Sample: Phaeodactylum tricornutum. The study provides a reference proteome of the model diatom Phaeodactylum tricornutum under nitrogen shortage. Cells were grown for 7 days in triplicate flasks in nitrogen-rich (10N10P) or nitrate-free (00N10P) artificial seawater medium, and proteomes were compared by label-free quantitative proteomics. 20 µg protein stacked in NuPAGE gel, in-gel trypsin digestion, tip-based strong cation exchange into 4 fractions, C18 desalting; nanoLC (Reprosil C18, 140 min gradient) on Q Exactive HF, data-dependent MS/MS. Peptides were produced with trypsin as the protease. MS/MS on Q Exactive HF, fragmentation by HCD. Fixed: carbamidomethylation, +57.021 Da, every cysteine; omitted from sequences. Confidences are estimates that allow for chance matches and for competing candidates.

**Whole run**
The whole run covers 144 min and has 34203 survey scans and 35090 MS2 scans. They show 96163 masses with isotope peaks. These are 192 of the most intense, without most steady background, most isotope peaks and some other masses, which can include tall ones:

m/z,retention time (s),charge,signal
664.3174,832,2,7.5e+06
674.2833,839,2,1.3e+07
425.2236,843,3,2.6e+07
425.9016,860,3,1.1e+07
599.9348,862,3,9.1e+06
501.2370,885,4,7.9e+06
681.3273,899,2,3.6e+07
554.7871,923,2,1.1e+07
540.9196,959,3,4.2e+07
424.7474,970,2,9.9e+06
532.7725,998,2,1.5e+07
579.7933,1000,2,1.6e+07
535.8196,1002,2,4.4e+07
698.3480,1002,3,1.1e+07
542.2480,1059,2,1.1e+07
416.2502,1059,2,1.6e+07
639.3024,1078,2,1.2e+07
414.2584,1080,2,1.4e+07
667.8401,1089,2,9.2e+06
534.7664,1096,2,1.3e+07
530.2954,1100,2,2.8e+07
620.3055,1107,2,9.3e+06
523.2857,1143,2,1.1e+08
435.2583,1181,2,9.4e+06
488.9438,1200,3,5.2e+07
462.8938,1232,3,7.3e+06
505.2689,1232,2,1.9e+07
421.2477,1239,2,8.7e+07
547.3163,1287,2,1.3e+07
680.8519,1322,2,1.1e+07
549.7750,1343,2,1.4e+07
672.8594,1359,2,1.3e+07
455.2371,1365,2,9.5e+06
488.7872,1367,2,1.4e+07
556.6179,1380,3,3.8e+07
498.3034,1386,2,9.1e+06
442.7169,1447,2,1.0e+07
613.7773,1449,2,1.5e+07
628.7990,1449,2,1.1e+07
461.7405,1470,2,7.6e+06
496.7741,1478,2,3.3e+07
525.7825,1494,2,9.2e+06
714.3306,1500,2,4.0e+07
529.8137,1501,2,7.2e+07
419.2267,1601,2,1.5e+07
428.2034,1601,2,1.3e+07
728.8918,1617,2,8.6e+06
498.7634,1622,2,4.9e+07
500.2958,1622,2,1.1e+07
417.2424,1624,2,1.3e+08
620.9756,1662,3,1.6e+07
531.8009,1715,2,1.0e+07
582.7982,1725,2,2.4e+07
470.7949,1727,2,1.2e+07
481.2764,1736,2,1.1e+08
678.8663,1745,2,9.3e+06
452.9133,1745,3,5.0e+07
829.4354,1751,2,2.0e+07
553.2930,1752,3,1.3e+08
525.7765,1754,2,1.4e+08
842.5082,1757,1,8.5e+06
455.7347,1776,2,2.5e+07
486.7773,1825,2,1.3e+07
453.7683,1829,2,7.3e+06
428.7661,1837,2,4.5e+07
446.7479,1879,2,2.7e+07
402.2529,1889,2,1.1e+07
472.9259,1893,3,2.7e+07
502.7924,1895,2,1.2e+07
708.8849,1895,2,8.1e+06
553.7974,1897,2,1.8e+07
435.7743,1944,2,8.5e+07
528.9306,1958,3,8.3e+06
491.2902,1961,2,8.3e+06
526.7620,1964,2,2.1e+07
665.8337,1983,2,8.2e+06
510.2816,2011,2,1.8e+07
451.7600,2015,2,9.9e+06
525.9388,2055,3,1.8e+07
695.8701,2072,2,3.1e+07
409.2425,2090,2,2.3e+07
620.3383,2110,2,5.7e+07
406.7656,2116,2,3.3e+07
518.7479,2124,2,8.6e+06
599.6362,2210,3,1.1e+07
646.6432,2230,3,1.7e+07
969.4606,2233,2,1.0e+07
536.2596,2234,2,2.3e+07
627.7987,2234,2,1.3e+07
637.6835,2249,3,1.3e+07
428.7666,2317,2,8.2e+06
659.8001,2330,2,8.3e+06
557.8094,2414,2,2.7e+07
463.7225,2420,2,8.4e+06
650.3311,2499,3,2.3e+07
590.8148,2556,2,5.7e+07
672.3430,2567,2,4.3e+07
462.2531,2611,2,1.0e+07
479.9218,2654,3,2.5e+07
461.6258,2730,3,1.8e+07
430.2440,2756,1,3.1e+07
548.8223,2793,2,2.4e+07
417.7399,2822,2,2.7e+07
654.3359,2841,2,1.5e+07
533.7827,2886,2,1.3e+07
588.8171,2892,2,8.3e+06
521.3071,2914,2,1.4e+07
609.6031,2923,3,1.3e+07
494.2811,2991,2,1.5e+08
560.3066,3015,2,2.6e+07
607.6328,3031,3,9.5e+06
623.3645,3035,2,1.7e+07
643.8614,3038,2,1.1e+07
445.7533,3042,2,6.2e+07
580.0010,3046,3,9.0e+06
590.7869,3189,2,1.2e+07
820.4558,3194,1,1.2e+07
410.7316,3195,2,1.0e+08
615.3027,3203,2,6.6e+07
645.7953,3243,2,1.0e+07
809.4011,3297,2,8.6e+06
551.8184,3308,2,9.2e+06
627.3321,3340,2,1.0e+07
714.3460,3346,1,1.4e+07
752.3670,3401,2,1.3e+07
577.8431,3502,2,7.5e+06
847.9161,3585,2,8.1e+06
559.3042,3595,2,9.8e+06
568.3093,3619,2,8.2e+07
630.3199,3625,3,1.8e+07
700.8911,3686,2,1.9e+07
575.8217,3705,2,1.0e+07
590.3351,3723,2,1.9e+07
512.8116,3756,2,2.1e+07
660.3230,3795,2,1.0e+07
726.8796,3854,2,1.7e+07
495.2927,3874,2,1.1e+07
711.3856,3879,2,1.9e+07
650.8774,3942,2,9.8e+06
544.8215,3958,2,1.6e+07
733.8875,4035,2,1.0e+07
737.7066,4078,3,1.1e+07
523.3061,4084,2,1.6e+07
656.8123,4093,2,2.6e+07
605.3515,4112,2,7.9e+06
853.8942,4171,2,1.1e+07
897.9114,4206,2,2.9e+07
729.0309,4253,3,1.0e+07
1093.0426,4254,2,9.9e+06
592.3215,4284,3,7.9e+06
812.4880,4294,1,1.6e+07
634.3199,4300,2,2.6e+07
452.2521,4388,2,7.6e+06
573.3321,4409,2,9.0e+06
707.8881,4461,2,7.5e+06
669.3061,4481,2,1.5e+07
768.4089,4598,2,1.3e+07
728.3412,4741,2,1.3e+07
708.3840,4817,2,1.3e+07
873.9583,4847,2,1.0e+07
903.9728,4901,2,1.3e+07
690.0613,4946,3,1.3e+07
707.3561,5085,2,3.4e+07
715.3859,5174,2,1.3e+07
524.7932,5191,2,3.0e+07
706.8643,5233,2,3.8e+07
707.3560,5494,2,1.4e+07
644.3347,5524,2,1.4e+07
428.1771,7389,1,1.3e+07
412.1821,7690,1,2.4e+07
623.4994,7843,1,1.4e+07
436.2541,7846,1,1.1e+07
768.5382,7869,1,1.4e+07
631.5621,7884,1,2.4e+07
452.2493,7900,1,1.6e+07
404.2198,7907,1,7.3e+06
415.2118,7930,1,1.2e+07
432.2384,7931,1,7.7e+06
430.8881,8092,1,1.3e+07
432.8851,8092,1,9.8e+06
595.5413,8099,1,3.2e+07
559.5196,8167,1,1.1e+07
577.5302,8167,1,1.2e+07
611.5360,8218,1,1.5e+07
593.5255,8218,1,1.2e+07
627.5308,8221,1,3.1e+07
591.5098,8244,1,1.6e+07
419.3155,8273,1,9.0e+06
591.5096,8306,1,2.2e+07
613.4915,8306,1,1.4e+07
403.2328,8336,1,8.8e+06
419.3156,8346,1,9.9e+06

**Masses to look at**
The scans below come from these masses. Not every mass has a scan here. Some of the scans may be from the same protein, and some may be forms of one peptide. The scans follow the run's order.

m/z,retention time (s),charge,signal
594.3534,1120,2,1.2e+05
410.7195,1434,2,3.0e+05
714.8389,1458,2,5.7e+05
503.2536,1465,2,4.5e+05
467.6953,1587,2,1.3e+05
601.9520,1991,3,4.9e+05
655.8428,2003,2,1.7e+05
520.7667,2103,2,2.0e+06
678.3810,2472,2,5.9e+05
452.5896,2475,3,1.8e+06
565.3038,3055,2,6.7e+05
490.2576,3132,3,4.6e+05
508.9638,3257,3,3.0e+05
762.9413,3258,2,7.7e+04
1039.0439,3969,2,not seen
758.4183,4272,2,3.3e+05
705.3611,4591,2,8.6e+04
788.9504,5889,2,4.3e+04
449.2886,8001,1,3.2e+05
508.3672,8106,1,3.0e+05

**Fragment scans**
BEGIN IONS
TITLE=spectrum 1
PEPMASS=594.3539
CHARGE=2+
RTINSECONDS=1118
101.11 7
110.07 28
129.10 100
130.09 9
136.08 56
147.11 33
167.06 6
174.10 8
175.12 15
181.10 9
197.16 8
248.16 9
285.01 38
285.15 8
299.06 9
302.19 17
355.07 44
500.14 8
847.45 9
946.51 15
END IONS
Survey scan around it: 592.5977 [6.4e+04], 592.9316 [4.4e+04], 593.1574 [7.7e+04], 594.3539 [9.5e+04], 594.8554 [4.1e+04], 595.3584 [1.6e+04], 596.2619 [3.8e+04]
Labelled peaks: {"a(1)": 101.11, "y(1)-18": 129.10, "y(1)-17": 130.09, "y(1)": 147.11, "y(2)": 248.16, "y(8)": 847.45, "y(9)": 946.51}
Likeliest peptide: KIVANVESVTK, probable
From: enoyl-CoA hydratase (PHATRDRAFT_35240, B7FXY5)

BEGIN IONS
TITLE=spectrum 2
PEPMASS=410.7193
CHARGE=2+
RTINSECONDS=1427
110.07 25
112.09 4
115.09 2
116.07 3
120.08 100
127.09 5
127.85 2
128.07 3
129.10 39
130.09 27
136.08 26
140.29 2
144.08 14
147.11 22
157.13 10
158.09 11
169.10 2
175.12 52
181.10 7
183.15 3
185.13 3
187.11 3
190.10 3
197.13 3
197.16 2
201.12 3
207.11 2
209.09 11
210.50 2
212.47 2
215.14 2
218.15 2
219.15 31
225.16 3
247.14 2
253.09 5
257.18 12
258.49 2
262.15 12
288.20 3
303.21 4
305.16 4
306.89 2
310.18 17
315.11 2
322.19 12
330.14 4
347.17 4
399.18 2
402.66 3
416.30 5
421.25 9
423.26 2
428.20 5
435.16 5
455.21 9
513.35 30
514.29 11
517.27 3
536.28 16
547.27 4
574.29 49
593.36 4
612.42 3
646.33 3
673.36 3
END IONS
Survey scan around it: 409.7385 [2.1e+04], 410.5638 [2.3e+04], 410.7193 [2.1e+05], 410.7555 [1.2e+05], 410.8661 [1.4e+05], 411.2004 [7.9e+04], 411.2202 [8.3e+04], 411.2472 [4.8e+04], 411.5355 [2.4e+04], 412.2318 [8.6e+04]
Labelled peaks: {"imm(R-17)": 112.09, "imm(F)": 120.08, "y(1)-17": 158.09, "y(1)": 175.12, "a(2)": 219.15, "b(2)": 247.14, "y(3)-17": 330.14, "y(3)": 347.17, "y(5)": 517.27, "y(6)": 574.29, "y(7)": 673.36}
Likeliest peptide: FVGGIGDR, secure
From: Uncharacterized protein (PHATRDRAFT_34061, B7FUL9)

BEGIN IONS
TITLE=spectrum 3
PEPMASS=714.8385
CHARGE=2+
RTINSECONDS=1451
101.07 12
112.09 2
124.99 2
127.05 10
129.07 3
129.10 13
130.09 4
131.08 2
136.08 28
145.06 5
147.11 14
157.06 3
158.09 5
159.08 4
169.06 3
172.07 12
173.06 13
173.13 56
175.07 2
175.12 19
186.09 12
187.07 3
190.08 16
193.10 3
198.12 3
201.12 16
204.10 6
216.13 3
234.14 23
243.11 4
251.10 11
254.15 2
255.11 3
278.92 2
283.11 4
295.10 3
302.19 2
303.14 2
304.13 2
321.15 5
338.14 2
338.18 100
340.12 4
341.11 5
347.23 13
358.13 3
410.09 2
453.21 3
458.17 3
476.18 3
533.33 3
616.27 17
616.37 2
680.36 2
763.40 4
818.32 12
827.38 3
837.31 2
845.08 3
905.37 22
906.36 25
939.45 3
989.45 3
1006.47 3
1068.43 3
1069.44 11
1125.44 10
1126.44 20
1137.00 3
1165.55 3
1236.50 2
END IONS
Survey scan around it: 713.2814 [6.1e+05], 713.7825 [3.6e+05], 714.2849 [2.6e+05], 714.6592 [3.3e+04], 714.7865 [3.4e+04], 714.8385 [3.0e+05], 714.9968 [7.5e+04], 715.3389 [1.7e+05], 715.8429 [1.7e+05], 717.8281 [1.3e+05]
Labelled peaks: {"y(1)-18": 129.10, "y(1)-17": 130.09, "y(1)": 147.11, "a(2)": 173.13, "b(2)": 201.12, "y(2)-18": 216.13, "y(2)": 234.14, "y(3)": 347.23, "y(5)": 533.33, "y(6)-64": 616.37, "y(6)": 680.36, "y(7)-64": 763.40}
Likeliest peptide: SLGTNEM[Oxidation]M[Oxidation]SVLSK, favoured
From: Ribosomal protein (PTTT1_LOCUS50296, A0A8J9TYM9), if the peptide is right

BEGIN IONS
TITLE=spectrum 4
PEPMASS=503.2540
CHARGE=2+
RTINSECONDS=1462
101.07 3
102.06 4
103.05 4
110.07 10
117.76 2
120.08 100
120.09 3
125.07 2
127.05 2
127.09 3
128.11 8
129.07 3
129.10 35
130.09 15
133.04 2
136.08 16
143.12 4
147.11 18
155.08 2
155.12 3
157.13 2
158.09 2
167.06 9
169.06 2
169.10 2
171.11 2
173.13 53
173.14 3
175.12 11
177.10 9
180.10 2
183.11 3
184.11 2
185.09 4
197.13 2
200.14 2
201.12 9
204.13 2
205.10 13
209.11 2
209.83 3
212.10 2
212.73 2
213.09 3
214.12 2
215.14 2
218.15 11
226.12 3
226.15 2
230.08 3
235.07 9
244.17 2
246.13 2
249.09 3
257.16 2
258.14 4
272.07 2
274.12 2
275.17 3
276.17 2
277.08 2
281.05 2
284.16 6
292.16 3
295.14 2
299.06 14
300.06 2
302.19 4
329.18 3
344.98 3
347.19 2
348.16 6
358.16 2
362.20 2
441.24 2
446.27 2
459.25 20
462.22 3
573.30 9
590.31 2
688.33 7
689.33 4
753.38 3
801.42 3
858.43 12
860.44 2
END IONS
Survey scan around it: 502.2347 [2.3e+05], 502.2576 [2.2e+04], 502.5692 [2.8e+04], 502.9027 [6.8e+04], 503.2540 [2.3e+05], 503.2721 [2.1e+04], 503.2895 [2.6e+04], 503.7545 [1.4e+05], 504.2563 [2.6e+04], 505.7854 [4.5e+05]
Labelled peaks: {"imm(Q)": 101.07, "imm(F)": 120.08, "y(1)-18": 129.10, "y(1)-17": 130.09, "y(1)": 147.11, "a(2)": 177.10, "b(2)": 205.10, "y(2)-18": 257.16, "y(2)-17": 258.14, "y(2)": 275.17, "y(3)": 362.20, "y(4)-18": 441.24, "y(4)": 459.25, "y(5)": 573.30, "y(6)": 688.33, "y(7)": 801.42, "y(8)": 858.43}
Likeliest peptide: FGLDNPSQK, secure
From: enoyl-CoA hydratase (PHATRDRAFT_35240, B7FXY5)

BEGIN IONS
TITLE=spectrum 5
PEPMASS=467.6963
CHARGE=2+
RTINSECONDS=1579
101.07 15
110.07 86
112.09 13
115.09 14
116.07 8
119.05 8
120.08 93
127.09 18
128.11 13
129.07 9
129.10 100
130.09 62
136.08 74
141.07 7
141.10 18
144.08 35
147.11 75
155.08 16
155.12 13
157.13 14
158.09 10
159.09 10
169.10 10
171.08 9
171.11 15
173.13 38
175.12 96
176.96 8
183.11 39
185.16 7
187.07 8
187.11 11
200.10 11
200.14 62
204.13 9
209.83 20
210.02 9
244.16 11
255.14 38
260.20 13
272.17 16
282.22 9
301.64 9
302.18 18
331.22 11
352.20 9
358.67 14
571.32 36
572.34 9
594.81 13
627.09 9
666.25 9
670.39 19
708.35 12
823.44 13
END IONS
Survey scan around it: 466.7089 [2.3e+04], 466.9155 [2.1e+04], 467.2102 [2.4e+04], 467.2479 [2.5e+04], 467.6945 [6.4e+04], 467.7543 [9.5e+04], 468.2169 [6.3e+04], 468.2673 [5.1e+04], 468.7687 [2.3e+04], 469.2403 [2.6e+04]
Labelled peaks: nothing assigned
Likeliest peptide: unidentified

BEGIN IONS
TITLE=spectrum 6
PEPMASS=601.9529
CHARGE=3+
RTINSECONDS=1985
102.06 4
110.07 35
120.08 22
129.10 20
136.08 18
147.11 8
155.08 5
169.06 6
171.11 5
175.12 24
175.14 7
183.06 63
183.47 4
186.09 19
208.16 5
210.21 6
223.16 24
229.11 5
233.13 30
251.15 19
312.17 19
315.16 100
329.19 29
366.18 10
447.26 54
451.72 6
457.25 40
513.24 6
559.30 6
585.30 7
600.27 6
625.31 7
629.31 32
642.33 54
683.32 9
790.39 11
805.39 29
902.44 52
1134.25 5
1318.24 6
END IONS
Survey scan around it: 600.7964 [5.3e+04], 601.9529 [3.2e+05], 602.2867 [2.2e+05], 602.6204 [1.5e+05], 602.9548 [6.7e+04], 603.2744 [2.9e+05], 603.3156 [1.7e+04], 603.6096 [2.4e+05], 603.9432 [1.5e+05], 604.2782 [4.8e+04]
Labelled peaks: {"imm(H)": 110.07, "imm(F)": 120.08, "imm(Y)": 136.08, "internal PG": 155.08, "y(1)": 175.12, "internal GQ": 186.09, "a(2)": 223.16, "b(2)": 251.15, "y(3)-17": 312.17, "y(3)": 329.19, "b(3)": 366.18, "y(9)^2": 451.72, "y(5)": 457.25, "b(4)": 513.24, "y(6)": 585.30, "b(5)": 600.27, "y(7)-17": 625.31, "y(7)": 642.33, "b(6)-18": 683.32, "y(8)": 805.39, "y(9)": 902.44}
Likeliest peptide: HIDFSTNSPYGQGAPGR, secure
From: Small ribosomal subunit protein uS4 N-terminal domain-containing protein (PTTT1_LOCUS29513, A0A8J9X856)

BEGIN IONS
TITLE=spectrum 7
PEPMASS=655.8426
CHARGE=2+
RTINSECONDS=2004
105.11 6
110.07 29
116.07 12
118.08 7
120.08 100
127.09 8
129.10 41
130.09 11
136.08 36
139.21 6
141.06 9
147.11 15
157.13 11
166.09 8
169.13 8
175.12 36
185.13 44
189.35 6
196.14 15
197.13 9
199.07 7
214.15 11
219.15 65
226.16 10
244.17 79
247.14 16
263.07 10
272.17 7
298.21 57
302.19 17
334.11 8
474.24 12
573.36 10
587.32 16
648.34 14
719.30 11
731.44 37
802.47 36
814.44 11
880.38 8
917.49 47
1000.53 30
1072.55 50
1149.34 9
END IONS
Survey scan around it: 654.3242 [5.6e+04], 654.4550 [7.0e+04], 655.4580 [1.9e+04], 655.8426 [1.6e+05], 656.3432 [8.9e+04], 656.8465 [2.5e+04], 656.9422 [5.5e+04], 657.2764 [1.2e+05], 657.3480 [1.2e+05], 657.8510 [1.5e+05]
Labelled peaks: {"imm(F)": 120.08, "y(1)": 175.12, "a(2)": 219.15, "b(2)": 247.14, "internal VVV": 298.21, "internal M[Oxidation]DA": 334.11, "y(5)": 573.36, "y(7)": 731.44, "y(8)": 802.47, "y(9)": 917.49, "y(10)-64": 1000.53}
Likeliest peptide: FVM[Oxidation]DAGTTVVVR, secure
From: Eukaryotic translation initiation factor 3 subunit D (PTTT1_LOCUS9640, A0A8J9S1W0)

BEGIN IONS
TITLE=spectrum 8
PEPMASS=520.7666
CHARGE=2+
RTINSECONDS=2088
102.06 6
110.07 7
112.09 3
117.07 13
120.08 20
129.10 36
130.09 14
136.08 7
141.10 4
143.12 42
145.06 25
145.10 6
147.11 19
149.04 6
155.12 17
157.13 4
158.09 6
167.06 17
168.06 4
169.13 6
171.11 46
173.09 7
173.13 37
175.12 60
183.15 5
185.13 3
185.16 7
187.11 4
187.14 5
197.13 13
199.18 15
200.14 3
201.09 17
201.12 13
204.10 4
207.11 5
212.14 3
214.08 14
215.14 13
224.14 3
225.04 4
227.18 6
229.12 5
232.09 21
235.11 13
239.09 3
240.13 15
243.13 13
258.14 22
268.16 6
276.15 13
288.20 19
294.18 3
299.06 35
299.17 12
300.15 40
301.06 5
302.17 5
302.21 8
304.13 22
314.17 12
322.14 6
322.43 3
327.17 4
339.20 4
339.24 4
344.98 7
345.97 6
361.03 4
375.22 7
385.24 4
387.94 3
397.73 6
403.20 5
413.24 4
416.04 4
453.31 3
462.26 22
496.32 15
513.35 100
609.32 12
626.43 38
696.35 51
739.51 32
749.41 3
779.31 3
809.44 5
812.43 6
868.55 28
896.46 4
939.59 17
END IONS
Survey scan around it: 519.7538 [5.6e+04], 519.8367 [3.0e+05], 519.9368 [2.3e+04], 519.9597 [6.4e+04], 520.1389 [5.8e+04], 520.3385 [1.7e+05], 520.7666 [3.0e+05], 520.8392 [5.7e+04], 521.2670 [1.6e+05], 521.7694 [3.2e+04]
Labelled peaks: {"imm(E)": 102.06, "a(2)": 117.07, "imm(F)": 120.08, "y(1)-18": 129.10, "y(1)-17": 130.09, "b(2)": 145.06, "y(1)": 147.11, "a(3)": 204.10, "b(3)-18": 214.08, "b(3)": 232.09, "y(2)-18": 258.14, "y(2)": 276.15, "internal SFS-18": 304.13, "internal SFS": 322.14, "b(4)-18": 327.17, "y(3)": 375.22, "y(4)": 462.26, "y(5)": 609.32, "y(6)": 696.35, "y(7)": 809.44}
Likeliest peptide: SGSISFSVEK, secure
From: Ribosomal eL28/Mak16 domain-containing protein (PTTT1_LOCUS44588, A0A8J9SD54)
Probable co-eluting peptide: VAEIIPLKR (2+, m/z 519.84): b(2) 171.11, y(1) 175.12, b(3) 300.15, b(4) 413.24, y(4) 513.35, y(5) 626.43, y(6) 739.51, y(7) 868.55, y(8) 939.59

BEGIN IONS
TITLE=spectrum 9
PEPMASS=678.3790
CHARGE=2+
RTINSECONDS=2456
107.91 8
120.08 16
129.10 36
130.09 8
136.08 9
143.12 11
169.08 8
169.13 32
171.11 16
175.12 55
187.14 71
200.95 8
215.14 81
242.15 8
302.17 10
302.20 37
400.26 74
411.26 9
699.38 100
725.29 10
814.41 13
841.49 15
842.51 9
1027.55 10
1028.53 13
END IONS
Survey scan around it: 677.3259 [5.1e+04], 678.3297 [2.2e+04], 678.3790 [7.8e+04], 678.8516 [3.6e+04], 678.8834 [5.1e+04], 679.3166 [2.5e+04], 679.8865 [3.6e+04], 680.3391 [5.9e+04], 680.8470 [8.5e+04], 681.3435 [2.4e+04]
Labelled peaks: {"y(1)": 175.12, "a(2)": 187.14, "b(2)": 215.14, "y(3)": 400.26, "b(4)-18": 411.26, "y(6)": 699.38, "y(7)": 814.41, "y(9)": 1028.53}
Likeliest peptide: TLLTLDPSDPKR, secure
From: Small ribosomal subunit protein uS4 N-terminal domain-containing protein (PTTT1_LOCUS29513, A0A8J9X856)

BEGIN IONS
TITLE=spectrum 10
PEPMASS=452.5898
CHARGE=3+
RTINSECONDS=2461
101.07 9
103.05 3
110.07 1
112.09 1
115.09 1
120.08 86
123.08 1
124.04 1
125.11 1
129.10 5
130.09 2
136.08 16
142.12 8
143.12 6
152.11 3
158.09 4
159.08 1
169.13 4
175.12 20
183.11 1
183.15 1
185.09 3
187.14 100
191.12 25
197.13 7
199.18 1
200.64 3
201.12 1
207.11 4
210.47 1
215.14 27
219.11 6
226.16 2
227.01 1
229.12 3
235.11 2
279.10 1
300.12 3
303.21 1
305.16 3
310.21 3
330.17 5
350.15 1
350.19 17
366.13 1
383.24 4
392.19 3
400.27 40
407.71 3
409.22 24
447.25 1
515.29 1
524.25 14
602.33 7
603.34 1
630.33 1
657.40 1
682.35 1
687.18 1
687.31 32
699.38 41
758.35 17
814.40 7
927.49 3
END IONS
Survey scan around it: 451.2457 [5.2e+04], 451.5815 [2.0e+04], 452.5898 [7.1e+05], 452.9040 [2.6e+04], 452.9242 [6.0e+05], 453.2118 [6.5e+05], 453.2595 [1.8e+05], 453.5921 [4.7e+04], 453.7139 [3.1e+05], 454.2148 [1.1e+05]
Same neutral mass as scan 9, in a different charge state and at about the same time. The peaks in common include that scan's b(2), y(1), y(3), y(6) and y(7).
Labelled peaks: {"imm(R-17)": 112.09, "y(1)-17": 158.09, "y(1)": 175.12, "internal PS": 185.09, "a(2)": 187.14, "b(2)-18": 197.13, "y(3)^2": 200.64, "internal LD-28": 201.12, "b(2)": 215.14, "internal PK": 226.16, "internal LD": 229.12, "internal DPS": 300.12, "y(2)": 303.21, "b(3)-18": 310.21, "internal TLD": 330.17, "y(6)^2": 350.19, "y(3)-17": 383.24, "y(3)": 400.27, "y(7)^2": 407.71, "y(4)": 515.29, "y(5)": 602.33, "y(6)-17": 682.35, "y(6)": 699.38, "y(7)": 814.40, "y(8)": 927.49}
Likeliest peptide: TLLTLDPSDPKR, secure
From: Small ribosomal subunit protein uS4 N-terminal domain-containing protein (PTTT1_LOCUS29513, A0A8J9X856)

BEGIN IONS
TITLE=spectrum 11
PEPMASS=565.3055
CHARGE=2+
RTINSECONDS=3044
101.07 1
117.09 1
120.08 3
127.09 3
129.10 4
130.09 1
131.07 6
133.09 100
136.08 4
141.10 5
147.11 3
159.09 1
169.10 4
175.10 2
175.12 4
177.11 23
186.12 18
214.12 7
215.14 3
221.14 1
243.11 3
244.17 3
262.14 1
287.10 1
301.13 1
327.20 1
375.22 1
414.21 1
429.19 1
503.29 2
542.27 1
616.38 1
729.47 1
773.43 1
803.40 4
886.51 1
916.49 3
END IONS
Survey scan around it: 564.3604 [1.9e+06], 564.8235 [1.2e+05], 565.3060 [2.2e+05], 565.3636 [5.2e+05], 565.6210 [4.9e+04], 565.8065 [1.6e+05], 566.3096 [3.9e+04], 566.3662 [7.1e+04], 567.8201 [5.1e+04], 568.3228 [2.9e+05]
Labelled peaks: {"imm(Q)": 101.07, "y(1)-18": 129.10, "y(1)-17": 130.09, "y(1)": 147.11, "imm(W)": 159.09, "a(2)": 186.12, "b(2)": 214.12, "y(2)": 262.14, "b(3)": 327.20, "y(3)": 375.22, "y(4)": 503.29, "y(6)": 803.40, "y(7)": 916.49}
Likeliest peptide: NVIWNQIDK, secure
From: enoyl-CoA hydratase (PHATRDRAFT_35240, B7FXY5)

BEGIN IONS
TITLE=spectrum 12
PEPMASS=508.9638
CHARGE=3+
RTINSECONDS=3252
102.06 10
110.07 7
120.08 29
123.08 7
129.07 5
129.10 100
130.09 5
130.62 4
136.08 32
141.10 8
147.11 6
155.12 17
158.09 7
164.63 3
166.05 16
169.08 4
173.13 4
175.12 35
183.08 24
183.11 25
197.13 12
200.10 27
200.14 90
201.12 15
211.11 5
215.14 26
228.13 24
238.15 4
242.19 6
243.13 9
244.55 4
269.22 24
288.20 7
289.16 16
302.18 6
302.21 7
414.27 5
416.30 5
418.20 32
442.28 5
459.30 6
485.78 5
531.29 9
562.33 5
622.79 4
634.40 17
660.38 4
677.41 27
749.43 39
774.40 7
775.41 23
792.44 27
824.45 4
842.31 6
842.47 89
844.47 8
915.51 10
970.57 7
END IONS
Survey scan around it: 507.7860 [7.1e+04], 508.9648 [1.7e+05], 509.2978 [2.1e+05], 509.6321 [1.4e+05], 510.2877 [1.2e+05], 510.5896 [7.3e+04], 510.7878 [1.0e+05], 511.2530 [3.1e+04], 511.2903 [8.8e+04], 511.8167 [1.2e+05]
Labelled peaks: {"imm(E)": 102.06, "y(1)-17": 158.09, "y(1)": 175.12, "b(2)-17": 183.08, "b(2)": 200.10, "y(3)": 289.16, "y(4)": 418.20, "y(9)^2": 485.78, "y(5)": 531.29, "y(8)-18": 824.45, "y(8)": 842.47, "y(9)": 970.57}
Likeliest peptide: AQELLKPTLLEGGR, secure
From: Coatomer subunit beta (COPbeta, B7FZV8)

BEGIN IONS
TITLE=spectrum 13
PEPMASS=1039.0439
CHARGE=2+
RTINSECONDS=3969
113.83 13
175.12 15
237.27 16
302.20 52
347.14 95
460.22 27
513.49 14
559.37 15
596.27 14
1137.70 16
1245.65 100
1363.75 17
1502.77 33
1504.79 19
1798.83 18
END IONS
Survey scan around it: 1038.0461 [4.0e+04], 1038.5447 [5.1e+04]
Labelled peaks: {"y(1)": 175.12, "b(3)": 347.14, "b(4)": 460.22, "y(11)": 1245.65, "y(14)": 1502.77}
Likeliest peptide: M[Oxidation]AQIISGIPETTSLQTVNR at M+2, probable
From: acetyl-CoA C-acyltransferase (PTTT1_LOCUS12041, A0A8J9SZ33)

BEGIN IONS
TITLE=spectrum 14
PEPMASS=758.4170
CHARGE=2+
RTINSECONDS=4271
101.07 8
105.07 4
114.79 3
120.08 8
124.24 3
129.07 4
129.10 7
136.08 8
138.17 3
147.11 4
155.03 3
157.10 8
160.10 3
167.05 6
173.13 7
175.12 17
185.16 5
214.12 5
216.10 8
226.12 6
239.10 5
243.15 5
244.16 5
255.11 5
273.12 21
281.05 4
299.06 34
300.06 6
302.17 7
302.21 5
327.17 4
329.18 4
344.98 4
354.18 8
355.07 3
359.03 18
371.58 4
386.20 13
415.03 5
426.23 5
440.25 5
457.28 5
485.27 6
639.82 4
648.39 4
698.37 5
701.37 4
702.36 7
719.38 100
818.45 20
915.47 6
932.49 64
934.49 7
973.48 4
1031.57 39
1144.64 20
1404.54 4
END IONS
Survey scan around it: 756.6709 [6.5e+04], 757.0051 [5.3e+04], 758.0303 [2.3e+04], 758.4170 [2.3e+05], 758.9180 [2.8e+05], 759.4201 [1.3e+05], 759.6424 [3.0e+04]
Labelled peaks: {"imm(Q)": 101.07, "imm(F)": 120.08, "a(2)": 129.10, "b(2)": 157.10, "y(1)": 175.12, "internal VN": 214.12, "internal SQ": 216.10, "b(3)-18": 226.12, "internal GSQ-18": 255.11, "internal GSQ": 273.12, "internal SQL": 329.18, "b(4)-18": 354.18, "internal GSQL": 386.20, "a(5)": 457.28, "b(5)": 485.27, "b(7)": 698.37, "y(6)-18": 701.37, "y(6)-17": 702.36, "y(6)": 719.38, "y(7)": 818.45, "y(8)-17": 915.47, "y(8)": 932.49, "y(9)": 1031.57, "y(10)": 1144.64}
Likeliest peptide: VGSQLVNVPSFNVR, secure
From: Small ribosomal subunit protein uS4 N-terminal domain-containing protein (PTTT1_LOCUS29513, A0A8J9X856)

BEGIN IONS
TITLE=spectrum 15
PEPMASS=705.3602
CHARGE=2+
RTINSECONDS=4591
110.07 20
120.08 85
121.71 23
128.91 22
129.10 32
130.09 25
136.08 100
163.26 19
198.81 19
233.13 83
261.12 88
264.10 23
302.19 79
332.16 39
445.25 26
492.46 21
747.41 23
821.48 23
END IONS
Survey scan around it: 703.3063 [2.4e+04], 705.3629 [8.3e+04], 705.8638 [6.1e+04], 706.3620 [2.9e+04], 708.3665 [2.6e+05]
Labelled peaks: {"y(1)-18": 129.10, "y(1)-17": 130.09, "imm(Y)": 136.08, "a(2)": 233.13, "b(2)": 261.12, "b(3)": 332.16, "internal PYAI": 445.25, "y(6)": 747.41}
Likeliest peptide: YPAPYAIIDCVK, favoured
From: enoyl-CoA hydratase (PHATRDRAFT_35240, B7FXY5), if the peptide is right

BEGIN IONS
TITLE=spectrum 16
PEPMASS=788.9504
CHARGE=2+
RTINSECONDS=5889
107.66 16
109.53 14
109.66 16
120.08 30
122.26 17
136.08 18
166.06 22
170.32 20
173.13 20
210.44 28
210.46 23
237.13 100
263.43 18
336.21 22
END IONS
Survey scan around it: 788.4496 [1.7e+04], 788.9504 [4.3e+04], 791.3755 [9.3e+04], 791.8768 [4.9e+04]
Labelled peaks: {"b(2)": 237.13, "b(3)": 336.21}
Likeliest peptide: VHVPDQLVWELIK at M+1, outside chance
From: Ribosomal eL28/Mak16 domain-containing protein (PTTT1_LOCUS44588, A0A8J9SD54), if the peptide is right

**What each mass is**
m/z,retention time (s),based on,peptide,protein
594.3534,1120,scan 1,KIVANVESVTK,enoyl-CoA hydratase (B7FXY5)
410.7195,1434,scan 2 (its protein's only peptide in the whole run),FVGGIGDR,Uncharacterized protein (B7FUL9) (rests on one peptide)
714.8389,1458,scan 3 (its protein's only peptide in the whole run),SLGTNEM[Oxidation]M[Oxidation]SVLSK (uncertain),"Ribosomal protein (A0A8J9TYM9), if the peptide is right (rests on one peptide)"
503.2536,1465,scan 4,FGLDNPSQK,enoyl-CoA hydratase (B7FXY5)
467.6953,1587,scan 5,not assigned,-
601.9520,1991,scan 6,HIDFSTNSPYGQGAPGR,Small ribosomal subunit protein uS4 N-terminal domain-containing protein (A0A8J9X856)
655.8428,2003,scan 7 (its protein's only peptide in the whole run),FVM[Oxidation]DAGTTVVVR,Eukaryotic translation initiation factor 3 subunit D (A0A8J9S1W0) (rests on one peptide)
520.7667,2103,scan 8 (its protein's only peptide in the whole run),SGSISFSVEK,Ribosomal eL28/Mak16 domain-containing protein (A0A8J9SD54) (rests on one peptide)
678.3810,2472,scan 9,TLLTLDPSDPKR,Small ribosomal subunit protein uS4 N-terminal domain-containing protein (A0A8J9X856)
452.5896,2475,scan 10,TLLTLDPSDPKR,Small ribosomal subunit protein uS4 N-terminal domain-containing protein (A0A8J9X856)
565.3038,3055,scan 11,NVIWNQIDK,enoyl-CoA hydratase (B7FXY5)
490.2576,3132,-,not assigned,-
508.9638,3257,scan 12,AQELLKPTLLEGGR,COPbeta
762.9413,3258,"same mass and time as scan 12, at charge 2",AQELLKPTLLEGGR,COPbeta
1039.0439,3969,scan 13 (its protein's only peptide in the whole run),M[Oxidation]AQIISGIPETTSLQTVNR at M+2,acetyl-CoA C-acyltransferase (A0A8J9SZ33) (rests on one peptide)
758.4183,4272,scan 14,VGSQLVNVPSFNVR,Small ribosomal subunit protein uS4 N-terminal domain-containing protein (A0A8J9X856)
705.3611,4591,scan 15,YPAPYAIIDCVK (uncertain),"enoyl-CoA hydratase (B7FXY5), if the peptide is right"
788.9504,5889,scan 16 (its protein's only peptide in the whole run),VHVPDQLVWELIK at M+1 (only a guess),"Ribosomal eL28/Mak16 domain-containing protein (A0A8J9SD54), if the peptide is right (rests on one peptide)"
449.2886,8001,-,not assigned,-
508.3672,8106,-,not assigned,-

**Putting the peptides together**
- Scans 1, 4 and 11: 3 peptides of enoyl-CoA hydratase (PHATRDRAFT_35240, B7FXY5). These scans cover residues 199-207, 229-237 and 381-391 of its 684 residues. Scan 15 may belong here too.
- Scans 6, 9, 10 and 14: 3 peptides of Small ribosomal subunit protein uS4 N-terminal domain-containing protein (PTTT1_LOCUS29513, A0A8J9X856). These scans cover residues 50-61, 128-141 and 147-163 of its 167 residues.